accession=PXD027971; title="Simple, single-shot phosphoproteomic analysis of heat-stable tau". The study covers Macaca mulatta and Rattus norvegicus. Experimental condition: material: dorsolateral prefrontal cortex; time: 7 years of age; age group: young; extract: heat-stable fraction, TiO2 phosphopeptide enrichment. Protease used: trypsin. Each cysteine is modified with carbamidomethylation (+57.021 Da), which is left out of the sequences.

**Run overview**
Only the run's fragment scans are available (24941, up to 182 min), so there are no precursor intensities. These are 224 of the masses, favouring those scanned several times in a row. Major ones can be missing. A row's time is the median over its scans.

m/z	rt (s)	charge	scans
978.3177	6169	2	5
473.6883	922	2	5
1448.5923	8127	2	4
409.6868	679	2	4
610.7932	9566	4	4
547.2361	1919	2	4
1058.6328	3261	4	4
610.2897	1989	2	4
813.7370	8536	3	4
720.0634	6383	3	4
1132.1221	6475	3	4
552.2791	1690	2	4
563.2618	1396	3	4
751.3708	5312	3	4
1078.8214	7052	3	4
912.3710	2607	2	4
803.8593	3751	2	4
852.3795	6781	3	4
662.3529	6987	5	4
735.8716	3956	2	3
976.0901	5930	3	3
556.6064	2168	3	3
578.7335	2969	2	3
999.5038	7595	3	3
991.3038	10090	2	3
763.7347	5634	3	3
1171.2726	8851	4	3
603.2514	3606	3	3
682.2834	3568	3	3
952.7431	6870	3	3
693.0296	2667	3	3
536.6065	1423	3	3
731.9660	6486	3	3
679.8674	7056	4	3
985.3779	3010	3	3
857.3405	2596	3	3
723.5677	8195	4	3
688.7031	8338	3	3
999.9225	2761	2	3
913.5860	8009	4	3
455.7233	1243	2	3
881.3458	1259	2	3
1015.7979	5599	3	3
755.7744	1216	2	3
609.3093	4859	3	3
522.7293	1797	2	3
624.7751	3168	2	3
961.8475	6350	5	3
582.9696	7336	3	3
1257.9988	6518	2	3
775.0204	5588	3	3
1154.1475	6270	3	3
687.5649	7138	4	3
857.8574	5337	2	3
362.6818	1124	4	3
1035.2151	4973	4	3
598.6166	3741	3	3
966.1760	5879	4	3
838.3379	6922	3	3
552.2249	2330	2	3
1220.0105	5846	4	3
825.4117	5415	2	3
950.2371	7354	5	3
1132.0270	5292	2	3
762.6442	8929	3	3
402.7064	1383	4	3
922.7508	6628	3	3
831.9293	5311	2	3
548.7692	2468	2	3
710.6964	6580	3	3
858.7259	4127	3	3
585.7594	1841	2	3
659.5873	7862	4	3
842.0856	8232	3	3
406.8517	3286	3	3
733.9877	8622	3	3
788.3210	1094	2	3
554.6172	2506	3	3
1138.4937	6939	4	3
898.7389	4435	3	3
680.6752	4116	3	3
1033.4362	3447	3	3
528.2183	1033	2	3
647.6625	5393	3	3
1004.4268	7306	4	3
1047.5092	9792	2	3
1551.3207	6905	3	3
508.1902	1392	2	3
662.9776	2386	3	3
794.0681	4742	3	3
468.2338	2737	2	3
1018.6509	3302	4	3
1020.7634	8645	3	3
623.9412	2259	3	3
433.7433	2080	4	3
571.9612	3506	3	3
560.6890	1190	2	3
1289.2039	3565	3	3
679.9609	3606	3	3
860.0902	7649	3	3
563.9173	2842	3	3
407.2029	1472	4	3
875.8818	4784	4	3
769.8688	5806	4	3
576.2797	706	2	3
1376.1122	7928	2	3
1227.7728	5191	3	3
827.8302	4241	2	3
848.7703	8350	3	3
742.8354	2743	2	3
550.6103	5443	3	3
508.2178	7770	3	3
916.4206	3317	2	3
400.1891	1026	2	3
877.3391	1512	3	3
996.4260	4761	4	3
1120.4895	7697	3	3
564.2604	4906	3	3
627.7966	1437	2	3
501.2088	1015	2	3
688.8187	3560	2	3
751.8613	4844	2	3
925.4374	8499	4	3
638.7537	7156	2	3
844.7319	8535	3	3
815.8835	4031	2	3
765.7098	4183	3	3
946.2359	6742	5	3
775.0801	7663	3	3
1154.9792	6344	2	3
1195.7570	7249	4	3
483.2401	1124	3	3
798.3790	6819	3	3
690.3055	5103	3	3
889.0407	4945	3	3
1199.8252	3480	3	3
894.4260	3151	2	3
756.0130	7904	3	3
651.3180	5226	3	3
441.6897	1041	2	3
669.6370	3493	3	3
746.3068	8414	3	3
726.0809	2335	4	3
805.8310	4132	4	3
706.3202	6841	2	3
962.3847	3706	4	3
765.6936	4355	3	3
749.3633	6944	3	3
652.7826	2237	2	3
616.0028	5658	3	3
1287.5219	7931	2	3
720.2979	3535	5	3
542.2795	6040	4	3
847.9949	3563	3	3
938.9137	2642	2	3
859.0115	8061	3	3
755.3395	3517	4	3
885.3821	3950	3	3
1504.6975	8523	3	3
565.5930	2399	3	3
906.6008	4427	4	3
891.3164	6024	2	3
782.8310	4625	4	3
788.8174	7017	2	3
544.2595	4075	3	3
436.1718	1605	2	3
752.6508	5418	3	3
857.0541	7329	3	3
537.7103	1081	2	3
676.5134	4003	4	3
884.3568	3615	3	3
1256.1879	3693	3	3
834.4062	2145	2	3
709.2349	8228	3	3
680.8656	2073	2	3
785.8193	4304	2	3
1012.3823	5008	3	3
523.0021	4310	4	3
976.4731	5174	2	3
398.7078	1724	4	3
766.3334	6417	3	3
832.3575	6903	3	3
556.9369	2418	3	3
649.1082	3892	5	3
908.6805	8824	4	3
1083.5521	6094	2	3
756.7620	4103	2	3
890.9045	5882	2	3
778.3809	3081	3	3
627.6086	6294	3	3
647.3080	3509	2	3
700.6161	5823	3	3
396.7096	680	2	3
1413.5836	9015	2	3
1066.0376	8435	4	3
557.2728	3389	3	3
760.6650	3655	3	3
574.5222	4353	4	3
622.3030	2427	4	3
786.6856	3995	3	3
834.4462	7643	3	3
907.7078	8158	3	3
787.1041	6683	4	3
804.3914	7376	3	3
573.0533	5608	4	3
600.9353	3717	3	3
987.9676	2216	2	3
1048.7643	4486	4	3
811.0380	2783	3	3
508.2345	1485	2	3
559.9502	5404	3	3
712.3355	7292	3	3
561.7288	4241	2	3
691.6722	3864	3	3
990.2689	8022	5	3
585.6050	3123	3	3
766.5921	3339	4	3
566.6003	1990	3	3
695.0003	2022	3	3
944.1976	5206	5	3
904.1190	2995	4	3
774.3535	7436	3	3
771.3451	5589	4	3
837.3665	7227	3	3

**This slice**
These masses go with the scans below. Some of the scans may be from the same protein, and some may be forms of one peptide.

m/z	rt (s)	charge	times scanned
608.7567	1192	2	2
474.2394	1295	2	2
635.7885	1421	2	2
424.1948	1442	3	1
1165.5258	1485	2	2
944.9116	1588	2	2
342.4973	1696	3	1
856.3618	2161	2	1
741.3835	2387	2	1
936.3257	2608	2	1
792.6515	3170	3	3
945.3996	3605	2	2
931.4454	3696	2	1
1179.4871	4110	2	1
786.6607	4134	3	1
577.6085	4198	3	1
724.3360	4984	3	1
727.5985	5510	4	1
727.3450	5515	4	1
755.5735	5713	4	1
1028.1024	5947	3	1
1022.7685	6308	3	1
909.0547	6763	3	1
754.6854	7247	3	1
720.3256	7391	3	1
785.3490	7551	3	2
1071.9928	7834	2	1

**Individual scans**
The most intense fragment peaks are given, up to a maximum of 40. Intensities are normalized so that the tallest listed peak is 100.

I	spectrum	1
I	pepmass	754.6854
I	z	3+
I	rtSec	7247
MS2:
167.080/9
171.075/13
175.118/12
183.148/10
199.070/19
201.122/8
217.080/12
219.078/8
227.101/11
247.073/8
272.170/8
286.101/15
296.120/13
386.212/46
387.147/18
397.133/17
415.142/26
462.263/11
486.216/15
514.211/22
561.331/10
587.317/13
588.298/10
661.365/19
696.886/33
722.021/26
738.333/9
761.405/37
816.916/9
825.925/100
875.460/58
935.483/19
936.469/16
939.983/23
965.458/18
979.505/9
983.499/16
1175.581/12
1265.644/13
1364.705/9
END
What each peak is:
175.12 y1
272.17 y2
386.21 y3
661.37 y12²⁺
696.89 y13²⁺
761.41 y14²⁺
825.93 y15²⁺
875.46 y16²⁺
939.98 y17²⁺
983.50 y18²⁺
816.92 y15-H2O²⁺
199.07 b2-H3PO4
286.10 b3-H3PO4
415.14 b4-H3PO4
514.21 b5-H3PO4
722.02 precursor-H3PO4³⁺
217.08 int(ES)
Putative peptide: S(ph)ESEVEEAAAIIAQRPDNPR
How sure: favoured
Next best: SES(ph)EVEEAAAIIAQRPDNPR - outside chance
The peaks do not settle the modification site.
Protein: Drebrin (DBN1, F6WFH5)

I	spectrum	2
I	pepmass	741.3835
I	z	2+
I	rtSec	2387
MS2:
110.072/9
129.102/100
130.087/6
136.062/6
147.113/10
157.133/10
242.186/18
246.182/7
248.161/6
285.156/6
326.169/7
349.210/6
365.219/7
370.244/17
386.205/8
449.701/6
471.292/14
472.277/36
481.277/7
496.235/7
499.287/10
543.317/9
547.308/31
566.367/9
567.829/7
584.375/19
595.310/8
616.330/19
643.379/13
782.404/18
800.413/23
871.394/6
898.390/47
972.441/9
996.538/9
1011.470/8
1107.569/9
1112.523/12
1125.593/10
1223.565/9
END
What each peak is:
147.11 y1
248.16 y2
349.21 y3
547.31 y5
898.39 y8
449.70 y8²⁺
1011.47 y9
1112.52 y10
242.19 b2
370.24 b3
471.29 b4
584.38 b5
129.10 y1-H2O
130.09 y1-NH3
616.33 y6-H3PO4
800.41 y8-H3PO4
1223.57 y11-NH3
566.37 b5-H2O
Putative peptide: IKQTLPSS(ph)PTTTK
How sure: probable
Protein: NOVA alternative splicing regulator 1 (NOVA1, H9FUY0)

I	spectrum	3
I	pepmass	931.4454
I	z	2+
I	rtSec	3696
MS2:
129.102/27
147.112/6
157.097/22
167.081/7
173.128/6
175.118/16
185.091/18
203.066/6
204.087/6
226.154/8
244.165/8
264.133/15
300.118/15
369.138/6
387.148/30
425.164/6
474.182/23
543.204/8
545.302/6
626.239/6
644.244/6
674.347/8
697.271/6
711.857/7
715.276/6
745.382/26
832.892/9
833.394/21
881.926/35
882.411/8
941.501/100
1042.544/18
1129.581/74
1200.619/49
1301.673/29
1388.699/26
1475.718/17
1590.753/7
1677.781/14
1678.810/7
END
What each peak is:
175.12 y1
545.30 y4
674.35 y5
745.38 y6
941.50 y8
1042.54 y9
1129.58 y10
1200.62 y11
1301.67 y12
1388.70 y13
1475.72 y14
1590.75 y15
1677.78 y16
185.09 b2
387.15 b4
474.18 b5
167.08 b2-H2O
369.14 b4-H2O
543.20 b6-H2O
644.24 b7-H2O
157.10 a2
203.07 int(SD)
300.12 int(PSD)
Putative peptide: SPSDSSTASTPVAEQIER
How sure: secure
Protein: Drebrin (DBN1, F6WFH5)

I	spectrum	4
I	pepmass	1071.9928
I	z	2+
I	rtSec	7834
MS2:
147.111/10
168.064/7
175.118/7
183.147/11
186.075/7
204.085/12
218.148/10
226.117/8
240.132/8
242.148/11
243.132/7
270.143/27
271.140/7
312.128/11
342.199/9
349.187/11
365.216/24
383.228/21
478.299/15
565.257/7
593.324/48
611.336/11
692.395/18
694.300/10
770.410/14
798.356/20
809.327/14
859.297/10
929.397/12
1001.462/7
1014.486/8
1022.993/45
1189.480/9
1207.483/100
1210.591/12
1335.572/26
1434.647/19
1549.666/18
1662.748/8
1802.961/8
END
What each peak is:
147.11 y1
218.15 y2
349.19 y3
565.26 y5
694.30 y6
809.33 y7
1207.48 y10
1335.57 y11
1434.65 y12
1549.67 y13
1662.75 y14
1189.48 y10-H2O
270.14 b3-H3PO4
383.23 b4-H3PO4
611.34 b6-H3PO4
1022.99 precursor-H3PO4²⁺
342.20 int(LLD)
Putative peptide: S(ph)SILLDVKPWDDETDMAK
How sure: uncertain
Next best: SS(ph)ILLDVKPWDDETDMAK - outside chance
The peaks do not settle the modification site.
Protein: Elongation factor 1-beta (EEF1B2, I0FGN5)

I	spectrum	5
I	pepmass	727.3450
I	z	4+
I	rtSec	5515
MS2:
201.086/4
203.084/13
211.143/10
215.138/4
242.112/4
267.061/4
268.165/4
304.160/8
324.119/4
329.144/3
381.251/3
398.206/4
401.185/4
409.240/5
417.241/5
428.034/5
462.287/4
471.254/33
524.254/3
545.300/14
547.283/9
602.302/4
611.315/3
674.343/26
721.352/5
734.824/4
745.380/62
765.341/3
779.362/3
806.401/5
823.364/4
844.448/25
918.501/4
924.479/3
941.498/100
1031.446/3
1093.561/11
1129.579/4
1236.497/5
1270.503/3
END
What each peak is:
304.16 y2
417.24 y3
545.30 y4
674.34 y5
745.38 y6
844.45 y7
941.50 y8
471.25 y8²⁺
1129.58 y10
203.08 b2
401.19 b4
611.32 b6
924.48 y8-NH3
201.09 int(AE)
211.14 int(PI)
268.17 int(PVA)
329.14 int(AEQ)
409.24 int(PTPI)
Putative peptide: MAPTPIPTRS(ph)PSDSSTASTPVAEQIER
How sure: uncertain
Next best: MAPTPIPTRSPSDSS(ph)TASTPVAEQIER - outside chance; MAPTPIPTRSPSDS(ph)STASTPVAEQIER - outside chance; MAPTPIPTRSPS(ph)DSSTASTPVAEQIER - outside chance
The peaks do not settle the modification site.
Protein: Drebrin (DBN1, F6WFH5), if the peptide is right

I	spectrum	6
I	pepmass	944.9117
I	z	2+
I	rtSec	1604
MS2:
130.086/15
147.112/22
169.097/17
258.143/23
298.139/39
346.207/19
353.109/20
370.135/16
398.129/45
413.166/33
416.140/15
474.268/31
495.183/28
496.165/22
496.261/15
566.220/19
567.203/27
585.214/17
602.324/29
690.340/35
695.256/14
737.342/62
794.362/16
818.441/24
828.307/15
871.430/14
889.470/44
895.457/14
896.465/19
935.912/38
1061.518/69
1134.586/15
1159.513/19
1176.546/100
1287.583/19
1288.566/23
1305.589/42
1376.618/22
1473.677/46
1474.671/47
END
What each peak is:
147.11 y1
346.21 y3
474.27 y4
690.34 y6
818.44 y7
889.47 y8
1061.52 y10
1176.55 y11
1305.59 y12
1376.62 y13
1473.68 y14
737.34 y14²⁺
794.36 y15²⁺
416.14 b4
130.09 y1-NH3
258.14 y2-NH3
1159.51 y11-NH3
1287.58 y12-H2O
1288.57 y12-NH3
398.13 b4-H2O
495.18 b5-H2O
496.17 b5-NH3
566.22 b6-H2O
567.20 b6-NH3
695.26 b7-H2O
935.91 precursor-H2O²⁺
169.10 int(PA)
298.14 int(PAE)
413.17 int(PAED)
585.21 int(PAEDGD)
1474.67 y14 isotope
Putative peptide: DAN(deam)NPAEDGDAKTDQAQK
How sure: probable
Protein: Non-histone chromosomal protein HMG-17 (Hmgn2, P18437, Rattus norvegicus)

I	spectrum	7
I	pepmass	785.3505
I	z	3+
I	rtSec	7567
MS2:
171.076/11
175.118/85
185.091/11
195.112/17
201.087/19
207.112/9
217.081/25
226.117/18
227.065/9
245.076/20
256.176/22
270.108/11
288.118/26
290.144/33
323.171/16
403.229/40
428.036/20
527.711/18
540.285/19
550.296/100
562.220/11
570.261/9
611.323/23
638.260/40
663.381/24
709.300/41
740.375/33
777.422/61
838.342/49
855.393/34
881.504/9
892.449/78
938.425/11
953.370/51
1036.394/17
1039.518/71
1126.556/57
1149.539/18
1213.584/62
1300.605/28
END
What each peak is:
175.12 y1
290.14 y2
403.23 y3
550.30 y4
663.38 y5
777.42 y6
892.45 y7
1039.52 y8
1126.56 y9
1213.58 y10
1300.61 y11
256.18 b2
638.26 b5
709.30 b6
838.34 b7
953.37 b8
527.71 b9²⁺
540.29 b5-H3PO4
611.32 b6-H3PO4
855.39 b8-H3PO4
562.22 b10-H2O²⁺
201.09 int(AE)
217.08 int(DT)
227.07 int(ED-H2O)
245.08 int(ED)
Putative peptide: RVS(ph)SQAEDTSSSFDNLFIDR
How sure: favoured
Next best: RVSS(ph)QAEDTSSSFDNLFIDR - outside chance
The peaks do not settle the modification site.
Protein: DNA-directed RNA polymerase II subunit GRINL1A (GRINL1A, H9G076)

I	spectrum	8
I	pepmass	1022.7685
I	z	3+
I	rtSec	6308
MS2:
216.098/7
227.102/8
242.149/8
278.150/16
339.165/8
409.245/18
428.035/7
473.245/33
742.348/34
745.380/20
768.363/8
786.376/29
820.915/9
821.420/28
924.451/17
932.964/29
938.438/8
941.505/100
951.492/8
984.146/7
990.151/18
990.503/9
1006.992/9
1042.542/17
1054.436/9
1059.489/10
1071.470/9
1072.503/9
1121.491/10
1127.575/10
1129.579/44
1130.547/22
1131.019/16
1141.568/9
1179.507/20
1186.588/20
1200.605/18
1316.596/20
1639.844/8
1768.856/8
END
What each peak is:
745.38 y6
941.51 y8
1042.54 y9
1129.58 y10
1200.61 y11
1316.60 b12
1179.51 y21-H3PO4²⁺
409.25 int(PTPI)
Putative peptide: MAPTPIPTRS(ph)PSDS(ph)S(ph)TASTPVAEQIER
How sure: outside chance
Next best: MAPTPIPTRS(ph)PS(ph)DS(ph)STASTPVAEQIER - outside chance; MAPTPIPTRS(ph)PS(ph)DSS(ph)TASTPVAEQIER - outside chance; MAPTPIPT(ph)RS(ph)PSDS(ph)STASTPVAEQIER - outside chance
The peaks do not settle the modification site.
Protein: Drebrin (DBN1, F6WFH5), if the peptide is right

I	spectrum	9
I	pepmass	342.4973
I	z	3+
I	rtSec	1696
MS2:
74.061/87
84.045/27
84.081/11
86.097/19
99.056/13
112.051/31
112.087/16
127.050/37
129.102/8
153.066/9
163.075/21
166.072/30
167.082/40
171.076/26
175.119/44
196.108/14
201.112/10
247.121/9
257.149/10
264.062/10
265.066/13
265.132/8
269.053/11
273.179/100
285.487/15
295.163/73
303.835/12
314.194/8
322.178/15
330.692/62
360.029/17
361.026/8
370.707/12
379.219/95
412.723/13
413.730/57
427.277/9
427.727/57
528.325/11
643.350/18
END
What each peak is:
175.12 y1
273.18 y4²⁺
330.69 y5²⁺
379.22 y6²⁺
269.05 b2
314.19 y2-NH3
427.28 y3-NH3
528.33 y4-NH3
643.35 y5-NH3
322.18 y5-NH3²⁺
370.71 y6-NH3²⁺
413.73 y7-H3PO4²⁺
171.08 b2-H3PO4
74.06 a1
86.10 immonium L/I
112.09 immonium R-NH3
Putative peptide: TS(ph)PDTLRR
How sure: secure
Protein: Serine/arginine-rich splicing factor 2 (Srsf2, Q6PDU1, Rattus norvegicus)

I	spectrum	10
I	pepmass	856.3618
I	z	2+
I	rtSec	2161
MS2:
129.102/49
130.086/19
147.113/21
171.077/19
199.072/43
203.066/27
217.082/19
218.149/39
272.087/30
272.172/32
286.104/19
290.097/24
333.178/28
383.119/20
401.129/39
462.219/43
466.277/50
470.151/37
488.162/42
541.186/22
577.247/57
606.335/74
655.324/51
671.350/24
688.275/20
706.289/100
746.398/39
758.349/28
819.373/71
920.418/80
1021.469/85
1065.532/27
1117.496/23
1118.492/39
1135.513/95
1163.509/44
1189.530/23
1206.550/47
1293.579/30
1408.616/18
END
What each peak is:
147.11 y1
218.15 y2
333.18 y3
462.22 y4
577.25 y5
706.29 y6
819.37 y7
920.42 y8
1021.47 y9
1135.51 y10
1206.55 y11
1293.58 y12
1408.62 y13
217.08 b2
129.10 y1-H2O
130.09 y1-NH3
688.28 y6-H2O
1117.50 y10-H2O
1118.49 y10-NH3
1189.53 y11-NH3
199.07 b2-H2O
286.10 b3-H2O
401.13 b4-H2O
488.16 b5-H2O
203.07 int(SD)
272.09 int(SSD-H2O)
290.10 int(SSD)
Putative peptide: ESSDSANTTIEDEDAK
How sure: secure
Protein: calcium/calmodulin-dependent protein kinase (CAMK2B, F6PKZ8)

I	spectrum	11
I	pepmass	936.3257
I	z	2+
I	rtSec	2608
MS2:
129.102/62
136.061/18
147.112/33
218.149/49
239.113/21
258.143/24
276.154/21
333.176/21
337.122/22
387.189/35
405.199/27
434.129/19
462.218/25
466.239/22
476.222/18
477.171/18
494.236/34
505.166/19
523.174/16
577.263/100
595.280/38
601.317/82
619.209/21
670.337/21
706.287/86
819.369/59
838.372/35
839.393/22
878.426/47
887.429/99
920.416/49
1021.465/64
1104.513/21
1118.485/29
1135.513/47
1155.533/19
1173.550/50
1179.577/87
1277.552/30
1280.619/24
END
What each peak is:
147.11 y1
218.15 y2
333.18 y3
462.22 y4
706.29 y6
819.37 y7
920.42 y8
1021.47 y9
1135.51 y10
129.10 y1-H2O
1118.49 y10-NH3
Putative peptide: ES(ph)S(ph)DSANTTIEDEDAK
How sure: uncertain
Next best: ESS(ph)DS(ph)ANTTIEDEDAK - outside chance; ES(ph)SDS(ph)ANTTIEDEDAK - outside chance
The peaks do not settle the modification site.
Protein: calcium/calmodulin-dependent protein kinase (CAMK2B, F6PKZ8)

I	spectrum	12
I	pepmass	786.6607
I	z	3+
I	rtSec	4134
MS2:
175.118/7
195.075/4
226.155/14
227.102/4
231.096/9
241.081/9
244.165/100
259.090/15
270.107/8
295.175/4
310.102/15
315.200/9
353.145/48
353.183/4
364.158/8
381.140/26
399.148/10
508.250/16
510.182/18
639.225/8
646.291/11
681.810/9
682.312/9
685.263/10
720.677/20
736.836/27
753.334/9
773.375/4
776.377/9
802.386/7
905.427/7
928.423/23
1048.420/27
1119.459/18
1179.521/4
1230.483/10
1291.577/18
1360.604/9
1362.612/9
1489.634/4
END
What each peak is:
244.17 y2
928.42 y8
1291.58 y11
646.29 y11²⁺
1362.61 y12
681.81 y12²⁺
802.39 y14²⁺
259.09 b2
226.16 y2-H2O
736.84 y13-H2O²⁺
241.08 b2-H2O
399.15 b4-H3PO4
231.10 a2
227.10 int(PE)
364.16 int(PEH)
685.26 int(PDEVED)
682.31 y12²⁺ isotope
Putative peptide: EES(ph)AEELQAPEHPDEVEDPK
How sure: probable
Protein: Small acidic protein (C14H11orf58, F6W3H8)

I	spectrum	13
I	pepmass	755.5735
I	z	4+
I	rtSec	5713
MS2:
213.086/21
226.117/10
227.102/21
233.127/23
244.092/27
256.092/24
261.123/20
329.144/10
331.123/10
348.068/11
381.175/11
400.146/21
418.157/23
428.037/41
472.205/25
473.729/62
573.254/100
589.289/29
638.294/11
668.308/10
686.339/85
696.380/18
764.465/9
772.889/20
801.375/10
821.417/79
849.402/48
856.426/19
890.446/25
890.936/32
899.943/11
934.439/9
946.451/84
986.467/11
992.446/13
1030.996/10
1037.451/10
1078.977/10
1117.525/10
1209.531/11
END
What each peak is:
472.21 y3
573.25 y4
686.34 y5
849.40 y6
946.45 y7
473.73 y7²⁺
772.89 y12²⁺
821.42 y13²⁺
1078.98 y18²⁺
1209.53 y21²⁺
418.16 b5
986.47 y17-H3PO4²⁺
256.09 b3-H2O
400.15 b5-H2O
233.13 int(PY-CO)
261.12 int(PY)
329.14 int(SGPS)
696.38 int(PPRTPF)
Putative peptide: ASDSGPSSSSSSSSS(ph)PPRTPFPYITCHR
How sure: uncertain
Next best: ASDSGPSSSSSSS(ph)SSPPRTPFPYITCHR - outside chance; ASDSGPSSSSSSSS(ph)SPPRTPFPYITCHR - outside chance; ASDSGPSSSSSS(ph)SSSPPRTPFPYITCHR - outside chance
The peaks do not settle the modification site.
Protein: Drebrin (DBN1, F6WFH5)

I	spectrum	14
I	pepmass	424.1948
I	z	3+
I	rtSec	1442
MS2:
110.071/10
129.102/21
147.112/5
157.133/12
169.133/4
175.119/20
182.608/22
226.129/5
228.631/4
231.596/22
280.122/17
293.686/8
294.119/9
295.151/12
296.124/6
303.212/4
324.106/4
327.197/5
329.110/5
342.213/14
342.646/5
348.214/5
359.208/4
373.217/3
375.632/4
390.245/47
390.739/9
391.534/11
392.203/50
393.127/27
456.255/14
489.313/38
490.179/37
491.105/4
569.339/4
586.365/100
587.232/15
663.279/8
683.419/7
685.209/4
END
What each peak is:
175.12 y1
303.21 y2
390.25 y3
489.31 y4
586.37 y5
293.69 y5²⁺
683.42 y6
342.21 y6²⁺
390.74 y7²⁺
324.11 b2
491.11 b3
685.21 b5
373.22 y3-NH3
569.34 y5-NH3
226.13 b2-H3PO4
393.13 b3-H3PO4
490.18 b4-H3PO4
587.23 b5-H3PO4
294.12 b5-H3PO4²⁺
342.65 b6-H3PO4²⁺
391.53 precursor-H3PO4³⁺
Putative peptide: S(ph)RS(ph)PPPVSKR
How sure: secure
Protein: Serine/arginine-rich splicing factor 2 (Srsf2, Q6PDU1, Rattus norvegicus)

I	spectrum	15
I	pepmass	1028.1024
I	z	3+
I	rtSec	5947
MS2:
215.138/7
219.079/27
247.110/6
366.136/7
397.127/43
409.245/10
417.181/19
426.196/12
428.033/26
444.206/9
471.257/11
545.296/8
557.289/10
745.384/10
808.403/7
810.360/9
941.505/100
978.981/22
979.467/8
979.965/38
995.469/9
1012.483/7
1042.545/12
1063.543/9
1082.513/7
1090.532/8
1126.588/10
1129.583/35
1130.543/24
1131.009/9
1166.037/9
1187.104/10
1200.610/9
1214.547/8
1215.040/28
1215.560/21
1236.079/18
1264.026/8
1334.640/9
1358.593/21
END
What each peak is:
545.30 y4
745.38 y6
941.51 y8
471.26 y8²⁺
1042.55 y9
1129.58 y10
1200.61 y11
219.08 b2
417.18 b4
409.25 int(PTPI)
Putative peptide: M(ox)APTPIPTRS(ph)PSDS(ph)S(ph)TASTPVAEQIER
How sure: outside chance
Next best: M(ox)APTPIPTRS(ph)PS(ph)DS(ph)STASTPVAEQIER - outside chance; M(ox)APTPIPTRS(ph)PS(ph)DSS(ph)TASTPVAEQIER - outside chance; M(ox)APTPIPT(ph)RS(ph)PSDS(ph)STASTPVAEQIER - outside chance
The peaks do not settle the modification site.
Protein: Drebrin (DBN1, F6WFH5), if the peptide is right

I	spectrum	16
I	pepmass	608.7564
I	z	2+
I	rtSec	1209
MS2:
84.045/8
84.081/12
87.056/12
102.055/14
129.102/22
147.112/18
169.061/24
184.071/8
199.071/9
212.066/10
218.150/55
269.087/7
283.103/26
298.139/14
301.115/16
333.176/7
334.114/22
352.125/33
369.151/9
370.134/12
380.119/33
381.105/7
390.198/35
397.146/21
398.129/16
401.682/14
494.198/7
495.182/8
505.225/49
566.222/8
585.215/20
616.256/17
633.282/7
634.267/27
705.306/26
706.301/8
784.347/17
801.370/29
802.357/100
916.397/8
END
What each peak is:
147.11 y1
218.15 y2
333.18 y3
390.20 y4
505.23 y5
634.27 y6
705.31 y7
802.36 y8
401.68 y8²⁺
916.40 y9
301.12 b3
129.10 y1-H2O
616.26 y6-H2O
784.35 y8-H2O
169.06 b2-H2O
283.10 b3-H2O
397.15 b4-H2O
398.13 b4-NH3
494.20 b5-H2O
495.18 b5-NH3
566.22 b6-NH3
298.14 int(PAE)
585.22 int(PAEDGD)
84.05 immonium E-H2O
84.08 immonium K-NH3
87.06 immonium N
102.06 immonium E
Putative peptide: DANNPAEDGDAK
How sure: secure
Protein: Non-histone chromosomal protein HMG-17 (Hmgn2, P18437, Rattus norvegicus)

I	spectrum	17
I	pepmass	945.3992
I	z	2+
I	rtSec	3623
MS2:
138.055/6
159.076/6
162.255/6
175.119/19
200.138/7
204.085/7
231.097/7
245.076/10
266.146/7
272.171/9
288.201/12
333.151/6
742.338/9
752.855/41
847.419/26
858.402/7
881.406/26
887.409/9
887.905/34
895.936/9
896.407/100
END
What each peak is: none
Putative peptide: no reliable match

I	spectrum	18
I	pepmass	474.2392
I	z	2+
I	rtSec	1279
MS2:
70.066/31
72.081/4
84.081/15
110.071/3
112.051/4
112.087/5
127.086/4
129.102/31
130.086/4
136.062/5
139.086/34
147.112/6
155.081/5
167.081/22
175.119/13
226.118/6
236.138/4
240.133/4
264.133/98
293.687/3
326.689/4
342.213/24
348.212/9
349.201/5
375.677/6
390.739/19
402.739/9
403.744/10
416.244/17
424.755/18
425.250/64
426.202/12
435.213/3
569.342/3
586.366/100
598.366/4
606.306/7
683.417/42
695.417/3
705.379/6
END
Relative to scan 14, the neutral mass is about 323.10 Da lighter. Recurring here: scan 14's y1, y5, y5²⁺, y6, y6²⁺ and y7²⁺.
What each peak is:
175.12 y1
586.37 y5
293.69 y5²⁺
683.42 y6
342.21 y6²⁺
390.74 y7²⁺
569.34 y5-NH3
167.08 b2-H3PO4
264.13 b3-H3PO4
425.25 precursor-H3PO4²⁺
70.07 immonium P
72.08 immonium V
84.08 immonium K-NH3
112.09 immonium R-NH3
Putative peptide: S(ph)PPPVSKR
How sure: secure
Protein: Serine/arginine-rich splicing factor 2 (Srsf2, Q6PDU1, Rattus norvegicus)

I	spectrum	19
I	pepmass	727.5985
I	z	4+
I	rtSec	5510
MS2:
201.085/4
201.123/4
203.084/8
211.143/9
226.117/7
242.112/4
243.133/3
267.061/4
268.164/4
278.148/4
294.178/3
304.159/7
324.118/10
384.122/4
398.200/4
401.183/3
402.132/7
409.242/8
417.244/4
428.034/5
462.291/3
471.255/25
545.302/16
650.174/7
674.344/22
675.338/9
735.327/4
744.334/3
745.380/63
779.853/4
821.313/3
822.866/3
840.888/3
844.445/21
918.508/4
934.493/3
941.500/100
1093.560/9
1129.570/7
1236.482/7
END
What each peak is:
304.16 y2
417.24 y3
545.30 y4
674.34 y5
745.38 y6
844.45 y7
941.50 y8
471.26 y8²⁺
1129.57 y10
203.08 b2
401.18 b4
201.09 int(AE)
211.14 int(PI)
243.13 int(IE)
268.16 int(PVA)
409.24 int(PTPI)
Putative peptide: MAPTPIPTRS(ph)PSDSSTASTPVAEQIER selected as M+1
How sure: uncertain
Next best: MAPTPIPTRSPSDS(ph)STASTPVAEQIER selected as M+1 - outside chance; MAPTPIPTRSPSDSS(ph)TASTPVAEQIER selected as M+1 - outside chance; MAPTPIPTRSPS(ph)DSSTASTPVAEQIER selected as M+1 - outside chance
The peaks do not settle the modification site.
Protein: Drebrin (DBN1, F6WFH5), if the peptide is right

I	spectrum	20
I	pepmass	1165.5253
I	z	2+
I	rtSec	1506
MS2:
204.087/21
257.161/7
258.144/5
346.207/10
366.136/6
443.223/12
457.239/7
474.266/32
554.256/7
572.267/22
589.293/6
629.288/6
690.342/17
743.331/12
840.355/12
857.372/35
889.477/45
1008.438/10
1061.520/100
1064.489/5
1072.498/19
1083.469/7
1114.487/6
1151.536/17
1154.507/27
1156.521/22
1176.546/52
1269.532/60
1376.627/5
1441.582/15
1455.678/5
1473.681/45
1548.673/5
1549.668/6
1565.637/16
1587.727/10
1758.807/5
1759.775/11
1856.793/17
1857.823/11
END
Against scan 6, the neutral mass is about 441.23 Da heavier. The peaks in common include that scan's y3, y4, y6, y8, y10, y11, y13 and y14. Shifted by that mass: that scan's b4 to 857.37 (b9 here).
What each peak is:
346.21 y3
474.27 y4
589.29 y5
690.34 y6
889.48 y8
1061.52 y10
1176.55 y11
1376.63 y13
1473.68 y14
1587.73 y15
1072.50 y21²⁺
443.22 b5
629.29 b7
743.33 b8
857.37 b9
1154.51 b12
1269.53 b13
1441.58 b15
1856.79 b19
257.16 y2-H2O
258.14 y2-NH3
457.24 y4-NH3
572.27 y5-NH3
1455.68 y14-H2O
840.36 b9-NH3
1008.44 b11-NH3
1083.47 b22-H2O²⁺
1156.52 precursor-H2O²⁺
Putative peptide: ADAGKDANNPAEDGDAKTDQAQK
How sure: secure
Protein: Non-histone chromosomal protein HMG-17 (Hmgn2, P18437, Rattus norvegicus)

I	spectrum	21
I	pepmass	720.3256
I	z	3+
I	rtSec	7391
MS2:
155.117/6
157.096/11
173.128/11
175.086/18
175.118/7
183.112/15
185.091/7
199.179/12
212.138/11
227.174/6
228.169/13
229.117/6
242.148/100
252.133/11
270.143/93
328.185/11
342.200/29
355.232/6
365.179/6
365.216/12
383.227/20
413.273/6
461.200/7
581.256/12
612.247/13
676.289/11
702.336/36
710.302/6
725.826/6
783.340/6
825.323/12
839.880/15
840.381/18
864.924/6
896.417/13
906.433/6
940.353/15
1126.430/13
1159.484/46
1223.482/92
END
What each peak is:
365.18 y3
581.26 y5
710.30 y6
825.32 y7
940.35 y8
1126.43 y9
1223.48 y10
612.25 y10²⁺
676.29 y11²⁺
725.83 y12²⁺
783.34 y13²⁺
839.88 y14²⁺
896.42 y15²⁺
840.38 b14²⁺
1159.48 y10-CH4SO
270.14 b3-H3PO4
383.23 b4-H3PO4
199.18 int(IL-CO)
227.17 int(IL)
228.17 int(VK)
229.12 int(LD)
328.19 int(LDV)
342.20 int(LLD)
Putative peptide: SS(ph)ILLDVKPWDDETDM(ox)AK
How sure: uncertain
Next best: S(ph)SILLDVKPWDDETDM(ox)AK - uncertain
The peaks do not settle the modification site.
Protein: Elongation factor 1-beta (EEF1B2, I0FGN5)

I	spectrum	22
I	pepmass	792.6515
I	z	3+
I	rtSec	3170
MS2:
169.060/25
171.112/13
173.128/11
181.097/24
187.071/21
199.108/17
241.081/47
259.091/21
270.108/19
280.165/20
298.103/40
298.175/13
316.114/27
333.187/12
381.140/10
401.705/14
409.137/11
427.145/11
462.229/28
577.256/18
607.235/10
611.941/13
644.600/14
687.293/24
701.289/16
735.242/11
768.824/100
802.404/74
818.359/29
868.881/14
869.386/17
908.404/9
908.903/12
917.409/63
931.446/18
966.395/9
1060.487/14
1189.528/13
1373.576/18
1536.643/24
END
What each peak is:
333.19 y3
462.23 y4
577.26 y5
802.40 y7
401.71 y7²⁺
931.45 y8
1060.49 y9
1189.53 y10
966.40 y16²⁺
187.07 b2
316.11 b3
1373.58 y12-H3PO4
687.29 y12-H3PO4²⁺
1536.64 y13-H3PO4
768.82 y13-H3PO4²⁺
818.36 y14-H3PO4²⁺
868.88 y15-H3PO4²⁺
917.41 y16-H3PO4²⁺
169.06 b2-H2O
298.10 b3-H2O
427.15 b4-H2O
171.11 int(PT-CO)
181.10 int(PT-H2O)
199.11 int(PT)
241.08 int(EE-H2O)
259.09 int(EE)
280.17 int(PTV-H2O)
298.18 int(PTV)
869.39 y15-H3PO4²⁺ isotope
Putative peptide: EGEEPTVYS(ph)DEEEPKDESAR
How sure: secure
Protein: Membrane-associated progesterone receptor component 1 (PGRMC1, H9ESH1)

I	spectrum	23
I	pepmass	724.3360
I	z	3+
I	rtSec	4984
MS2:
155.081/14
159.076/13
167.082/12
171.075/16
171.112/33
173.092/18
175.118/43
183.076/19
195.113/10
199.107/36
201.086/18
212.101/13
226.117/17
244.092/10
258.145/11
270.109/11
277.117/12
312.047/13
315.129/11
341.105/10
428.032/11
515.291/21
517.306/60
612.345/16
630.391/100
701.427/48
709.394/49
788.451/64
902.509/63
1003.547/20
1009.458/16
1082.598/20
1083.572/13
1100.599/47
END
What each peak is:
175.12 y1
517.31 y4
630.39 y5
701.43 y6
788.45 y7
902.51 y8
1003.55 y9
1100.60 y10
159.08 b2
1082.60 y10-H2O
1083.57 y10-NH3
315.13 b4-H3PO4
171.11 int(PT-CO)
199.11 int(PT)
212.10 int(PN)
Putative peptide: TGSS(ph)PNSVSSSPTNSAITQLR
How sure: uncertain
Next best: TGSSPNSVSSS(ph)PTNSAITQLR - outside chance; TGS(ph)SPNSVSSSPTNSAITQLR - outside chance; TGSSPNSVS(ph)SSPTNSAITQLR - outside chance
The peaks do not settle the modification site.
Protein: Zinc finger E-box binding homeobox 2 (Zeb2, A0A8I6GES1, Rattus norvegicus)

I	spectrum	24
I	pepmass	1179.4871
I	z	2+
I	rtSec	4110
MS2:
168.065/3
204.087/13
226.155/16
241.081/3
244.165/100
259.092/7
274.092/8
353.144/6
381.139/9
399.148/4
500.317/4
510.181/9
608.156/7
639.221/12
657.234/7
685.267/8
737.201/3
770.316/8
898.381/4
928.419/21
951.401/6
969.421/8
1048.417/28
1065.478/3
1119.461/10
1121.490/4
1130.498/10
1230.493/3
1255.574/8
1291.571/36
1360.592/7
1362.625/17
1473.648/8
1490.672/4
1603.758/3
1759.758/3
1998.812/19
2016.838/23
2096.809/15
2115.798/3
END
Same neutral mass as scan 12, in a different charge state and at about the same time. The peaks in common include scan 12's b2, y2, y8, y11 and y12.
What each peak is:
244.17 y2
928.42 y8
1065.48 y9
1291.57 y11
1362.63 y12
1490.67 y13
1603.76 y14
259.09 b2
226.16 y2-H2O
1473.65 y13-NH3
241.08 b2-H2O
399.15 b4-H3PO4
608.16 b5-H2O
657.23 b6-H3PO4
737.20 b6-H2O
770.32 b7-H3PO4
898.38 b8-H3PO4
969.42 b9-H3PO4
951.40 b17-H3PO4²⁺
2016.84 b18-H3PO4
2096.81 b18-H2O
1130.50 precursor-H3PO4²⁺
685.27 int(PDEVED)
Putative peptide: EES(ph)AEELQAPEHPDEVEDPK
How sure: secure
Protein: Small acidic protein (C14H11orf58, F6W3H8)

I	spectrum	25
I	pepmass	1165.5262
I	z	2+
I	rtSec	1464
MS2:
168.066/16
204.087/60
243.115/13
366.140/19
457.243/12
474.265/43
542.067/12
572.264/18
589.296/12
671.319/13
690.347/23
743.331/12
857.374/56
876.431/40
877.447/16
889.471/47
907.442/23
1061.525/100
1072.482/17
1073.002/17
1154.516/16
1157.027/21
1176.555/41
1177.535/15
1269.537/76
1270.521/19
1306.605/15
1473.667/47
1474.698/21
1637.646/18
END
Same precursor as scan 20. Shared peaks include that scan's y4, y5, y6, y8, y10, y11, y14 and y21²⁺.
What each peak is:
474.27 y4
589.30 y5
690.35 y6
889.47 y8
1061.53 y10
1176.56 y11
1473.67 y14
1072.48 y21²⁺
743.33 b8
857.37 b9
1154.52 b12
1269.54 b13
457.24 y4-NH3
572.26 y5-NH3
1157.03 precursor-NH3²⁺
Putative peptide: ADAGKDANNPAEDGDAKTDQAQK
How sure: probable
Protein: Non-histone chromosomal protein HMG-17 (Hmgn2, P18437, Rattus norvegicus)

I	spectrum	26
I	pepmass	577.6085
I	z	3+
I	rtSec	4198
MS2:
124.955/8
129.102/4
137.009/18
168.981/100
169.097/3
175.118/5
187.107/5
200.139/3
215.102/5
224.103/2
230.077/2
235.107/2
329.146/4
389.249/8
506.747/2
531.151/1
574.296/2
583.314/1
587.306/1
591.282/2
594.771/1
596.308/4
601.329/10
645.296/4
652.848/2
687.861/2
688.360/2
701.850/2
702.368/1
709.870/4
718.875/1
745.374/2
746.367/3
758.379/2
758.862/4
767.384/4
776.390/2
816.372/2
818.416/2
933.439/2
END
What each peak is:
175.12 y1
389.25 y3
601.33 y5
594.77 y9²⁺
645.30 y10²⁺
758.86 y12²⁺
816.37 y13²⁺
215.10 b2
329.15 b3
583.31 y5-H2O
596.31 y10-H3PO4²⁺
652.85 y11-H3PO4²⁺
709.87 y12-H3PO4²⁺
767.38 y13-H3PO4²⁺
187.11 a2
Putative peptide: VDNLTYRTS(ph)PDTLR
How sure: uncertain
Next best: VDNLTYRT(ph)SPDTLR - uncertain; VDNLT(ph)YRTSPDTLR - outside chance
The peaks do not settle the modification site.
Protein: Serine/arginine-rich splicing factor 2 (Srsf2, Q6PDU1, Rattus norvegicus)

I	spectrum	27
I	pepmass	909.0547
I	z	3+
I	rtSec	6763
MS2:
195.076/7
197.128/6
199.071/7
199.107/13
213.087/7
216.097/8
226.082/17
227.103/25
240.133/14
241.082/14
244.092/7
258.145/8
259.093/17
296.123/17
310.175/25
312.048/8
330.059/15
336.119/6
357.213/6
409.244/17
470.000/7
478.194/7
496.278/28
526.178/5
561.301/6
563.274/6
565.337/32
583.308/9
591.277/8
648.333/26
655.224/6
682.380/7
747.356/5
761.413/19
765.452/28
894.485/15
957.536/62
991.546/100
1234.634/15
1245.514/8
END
What each peak is:
310.18 y2
409.24 y3
565.34 y5
765.45 y7
894.49 y8
991.55 y9
496.28 y9²⁺
1234.63 y11
478.19 b5
591.28 b6
199.11 int(EP-CO)
216.10 int(EN-CO)
226.08 int(EN-H2O)
227.10 int(EP)
240.13 int(SLG-H2O)
241.08 int(EE-H2O)
244.09 int(EN)
258.15 int(SLG)
259.09 int(EE)
336.12 int(YGD)
357.21 int(SLGV)
583.31 int(PESLGV)
Putative peptide: AAYGDLSS(ph)EEEEENEPESLGVVYK selected as M+1
How sure: uncertain
Next best: AAYGDLS(ph)SEEEEENEPESLGVVYK selected as M+1 - uncertain
The peaks do not settle the modification site.
Protein: RING finger protein 113A (RNF113A, F6V216)

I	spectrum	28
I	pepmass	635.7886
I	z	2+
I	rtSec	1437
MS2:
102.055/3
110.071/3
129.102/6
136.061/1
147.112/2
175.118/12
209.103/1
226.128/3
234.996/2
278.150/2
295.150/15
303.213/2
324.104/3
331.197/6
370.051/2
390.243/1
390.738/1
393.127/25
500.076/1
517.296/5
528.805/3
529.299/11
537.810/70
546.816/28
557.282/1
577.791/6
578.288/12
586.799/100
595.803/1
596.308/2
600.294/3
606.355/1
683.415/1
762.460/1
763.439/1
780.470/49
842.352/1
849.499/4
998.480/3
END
Same neutral mass as scan 14, in a different charge state and at about the same time. The peaks in common include scan 14's b2, y1, y2, y3, y6 and y7²⁺.
What each peak is:
175.12 y1
303.21 y2
390.24 y3
683.42 y6
780.47 y7
390.74 y7²⁺
324.10 b2
762.46 y7-H2O
763.44 y7-NH3
849.50 y8-H3PO4
226.13 b2-H3PO4
393.13 b3-H3PO4
998.48 b9-H3PO4
586.80 precursor-H3PO4²⁺
606.36 int(PPPVSK)
Putative peptide: S(ph)RS(ph)PPPVSKR
How sure: secure
Protein: Serine/arginine-rich splicing factor 2 (Srsf2, Q6PDU1, Rattus norvegicus)

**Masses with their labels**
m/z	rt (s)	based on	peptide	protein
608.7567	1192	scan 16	DANNPAEDGDAK	Hmgn2
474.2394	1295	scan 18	S(ph)PPPVSKR	Srsf2
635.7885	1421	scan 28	S(ph)RS(ph)PPPVSKR	Srsf2
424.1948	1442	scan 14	S(ph)RS(ph)PPPVSKR	Srsf2
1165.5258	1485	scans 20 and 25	ADAGKDANNPAEDGDAKTDQAQK	Hmgn2
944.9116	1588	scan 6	DAN(deam)NPAEDGDAKTDQAQK	Hmgn2
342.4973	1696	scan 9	TS(ph)PDTLRR	Srsf2
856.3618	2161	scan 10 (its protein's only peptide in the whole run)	ESSDSANTTIEDEDAK	CAMK2B (rests on one peptide)
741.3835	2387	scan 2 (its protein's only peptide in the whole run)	IKQTLPSS(ph)PTTTK	NOVA1 (rests on one peptide)
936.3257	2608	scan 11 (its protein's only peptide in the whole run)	ES(ph)S(ph)DSANTTIEDEDAK (site uncertain)	CAMK2B (rests on one peptide)
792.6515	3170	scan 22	EGEEPTVYS(ph)DEEEPKDESAR	PGRMC1
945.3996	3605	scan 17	unlabelled	-
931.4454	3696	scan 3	SPSDSSTASTPVAEQIER	DBN1
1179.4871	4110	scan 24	EES(ph)AEELQAPEHPDEVEDPK	C14H11orf58
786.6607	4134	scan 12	EES(ph)AEELQAPEHPDEVEDPK	C14H11orf58
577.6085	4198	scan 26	VDNLTYRTS(ph)PDTLR (site uncertain)	Srsf2
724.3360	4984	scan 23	TGSS(ph)PNSVSSSPTNSAITQLR (site uncertain)	Zeb2
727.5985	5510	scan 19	MAPTPIPTRS(ph)PSDSSTASTPVAEQIER selected as M+1 (only a guess)	DBN1, if the peptide is right
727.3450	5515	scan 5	MAPTPIPTRS(ph)PSDSSTASTPVAEQIER (only a guess)	DBN1, if the peptide is right
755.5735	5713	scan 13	ASDSGPSSSSSSSSS(ph)PPRTPFPYITCHR (site uncertain)	DBN1
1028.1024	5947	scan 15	M(ox)APTPIPTRS(ph)PSDS(ph)S(ph)TASTPVAEQIER (only a guess)	DBN1, if the peptide is right
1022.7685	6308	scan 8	MAPTPIPTRS(ph)PSDS(ph)S(ph)TASTPVAEQIER (only a guess)	DBN1, if the peptide is right
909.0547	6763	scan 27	AAYGDLSS(ph)EEEEENEPESLGVVYK selected as M+1 (site uncertain)	RNF113A
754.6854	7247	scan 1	S(ph)ESEVEEAAAIIAQRPDNPR (site uncertain)	DBN1
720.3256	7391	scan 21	SS(ph)ILLDVKPWDDETDM(ox)AK (site uncertain)	EEF1B2
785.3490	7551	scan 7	RVS(ph)SQAEDTSSSFDNLFIDR (site uncertain)	GRINL1A
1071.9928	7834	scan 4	S(ph)SILLDVKPWDDETDMAK (site uncertain)	EEF1B2

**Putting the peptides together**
- Scans 1, 3 and 13: 3 peptides of Drebrin (DBN1, F6WFH5). These scans cover residues 272-291, 328-355 and 383-400 of its 695 residues. Scans 5, 8, 15 and 19 may belong here too.
- Scans 6, 16, 20 and 25: 3 peptides of Non-histone chromosomal protein HMG-17 (Hmgn2, P18437, Rattus norvegicus). These scans cover residues 60-82 of its 90 residues.
- Scans 9, 14, 18, 26 and 28: 4 peptides of Serine/arginine-rich splicing factor 2 (Srsf2, Q6PDU1, Rattus norvegicus). These scans cover residues 18-32 and 189-198 of its 221 residues.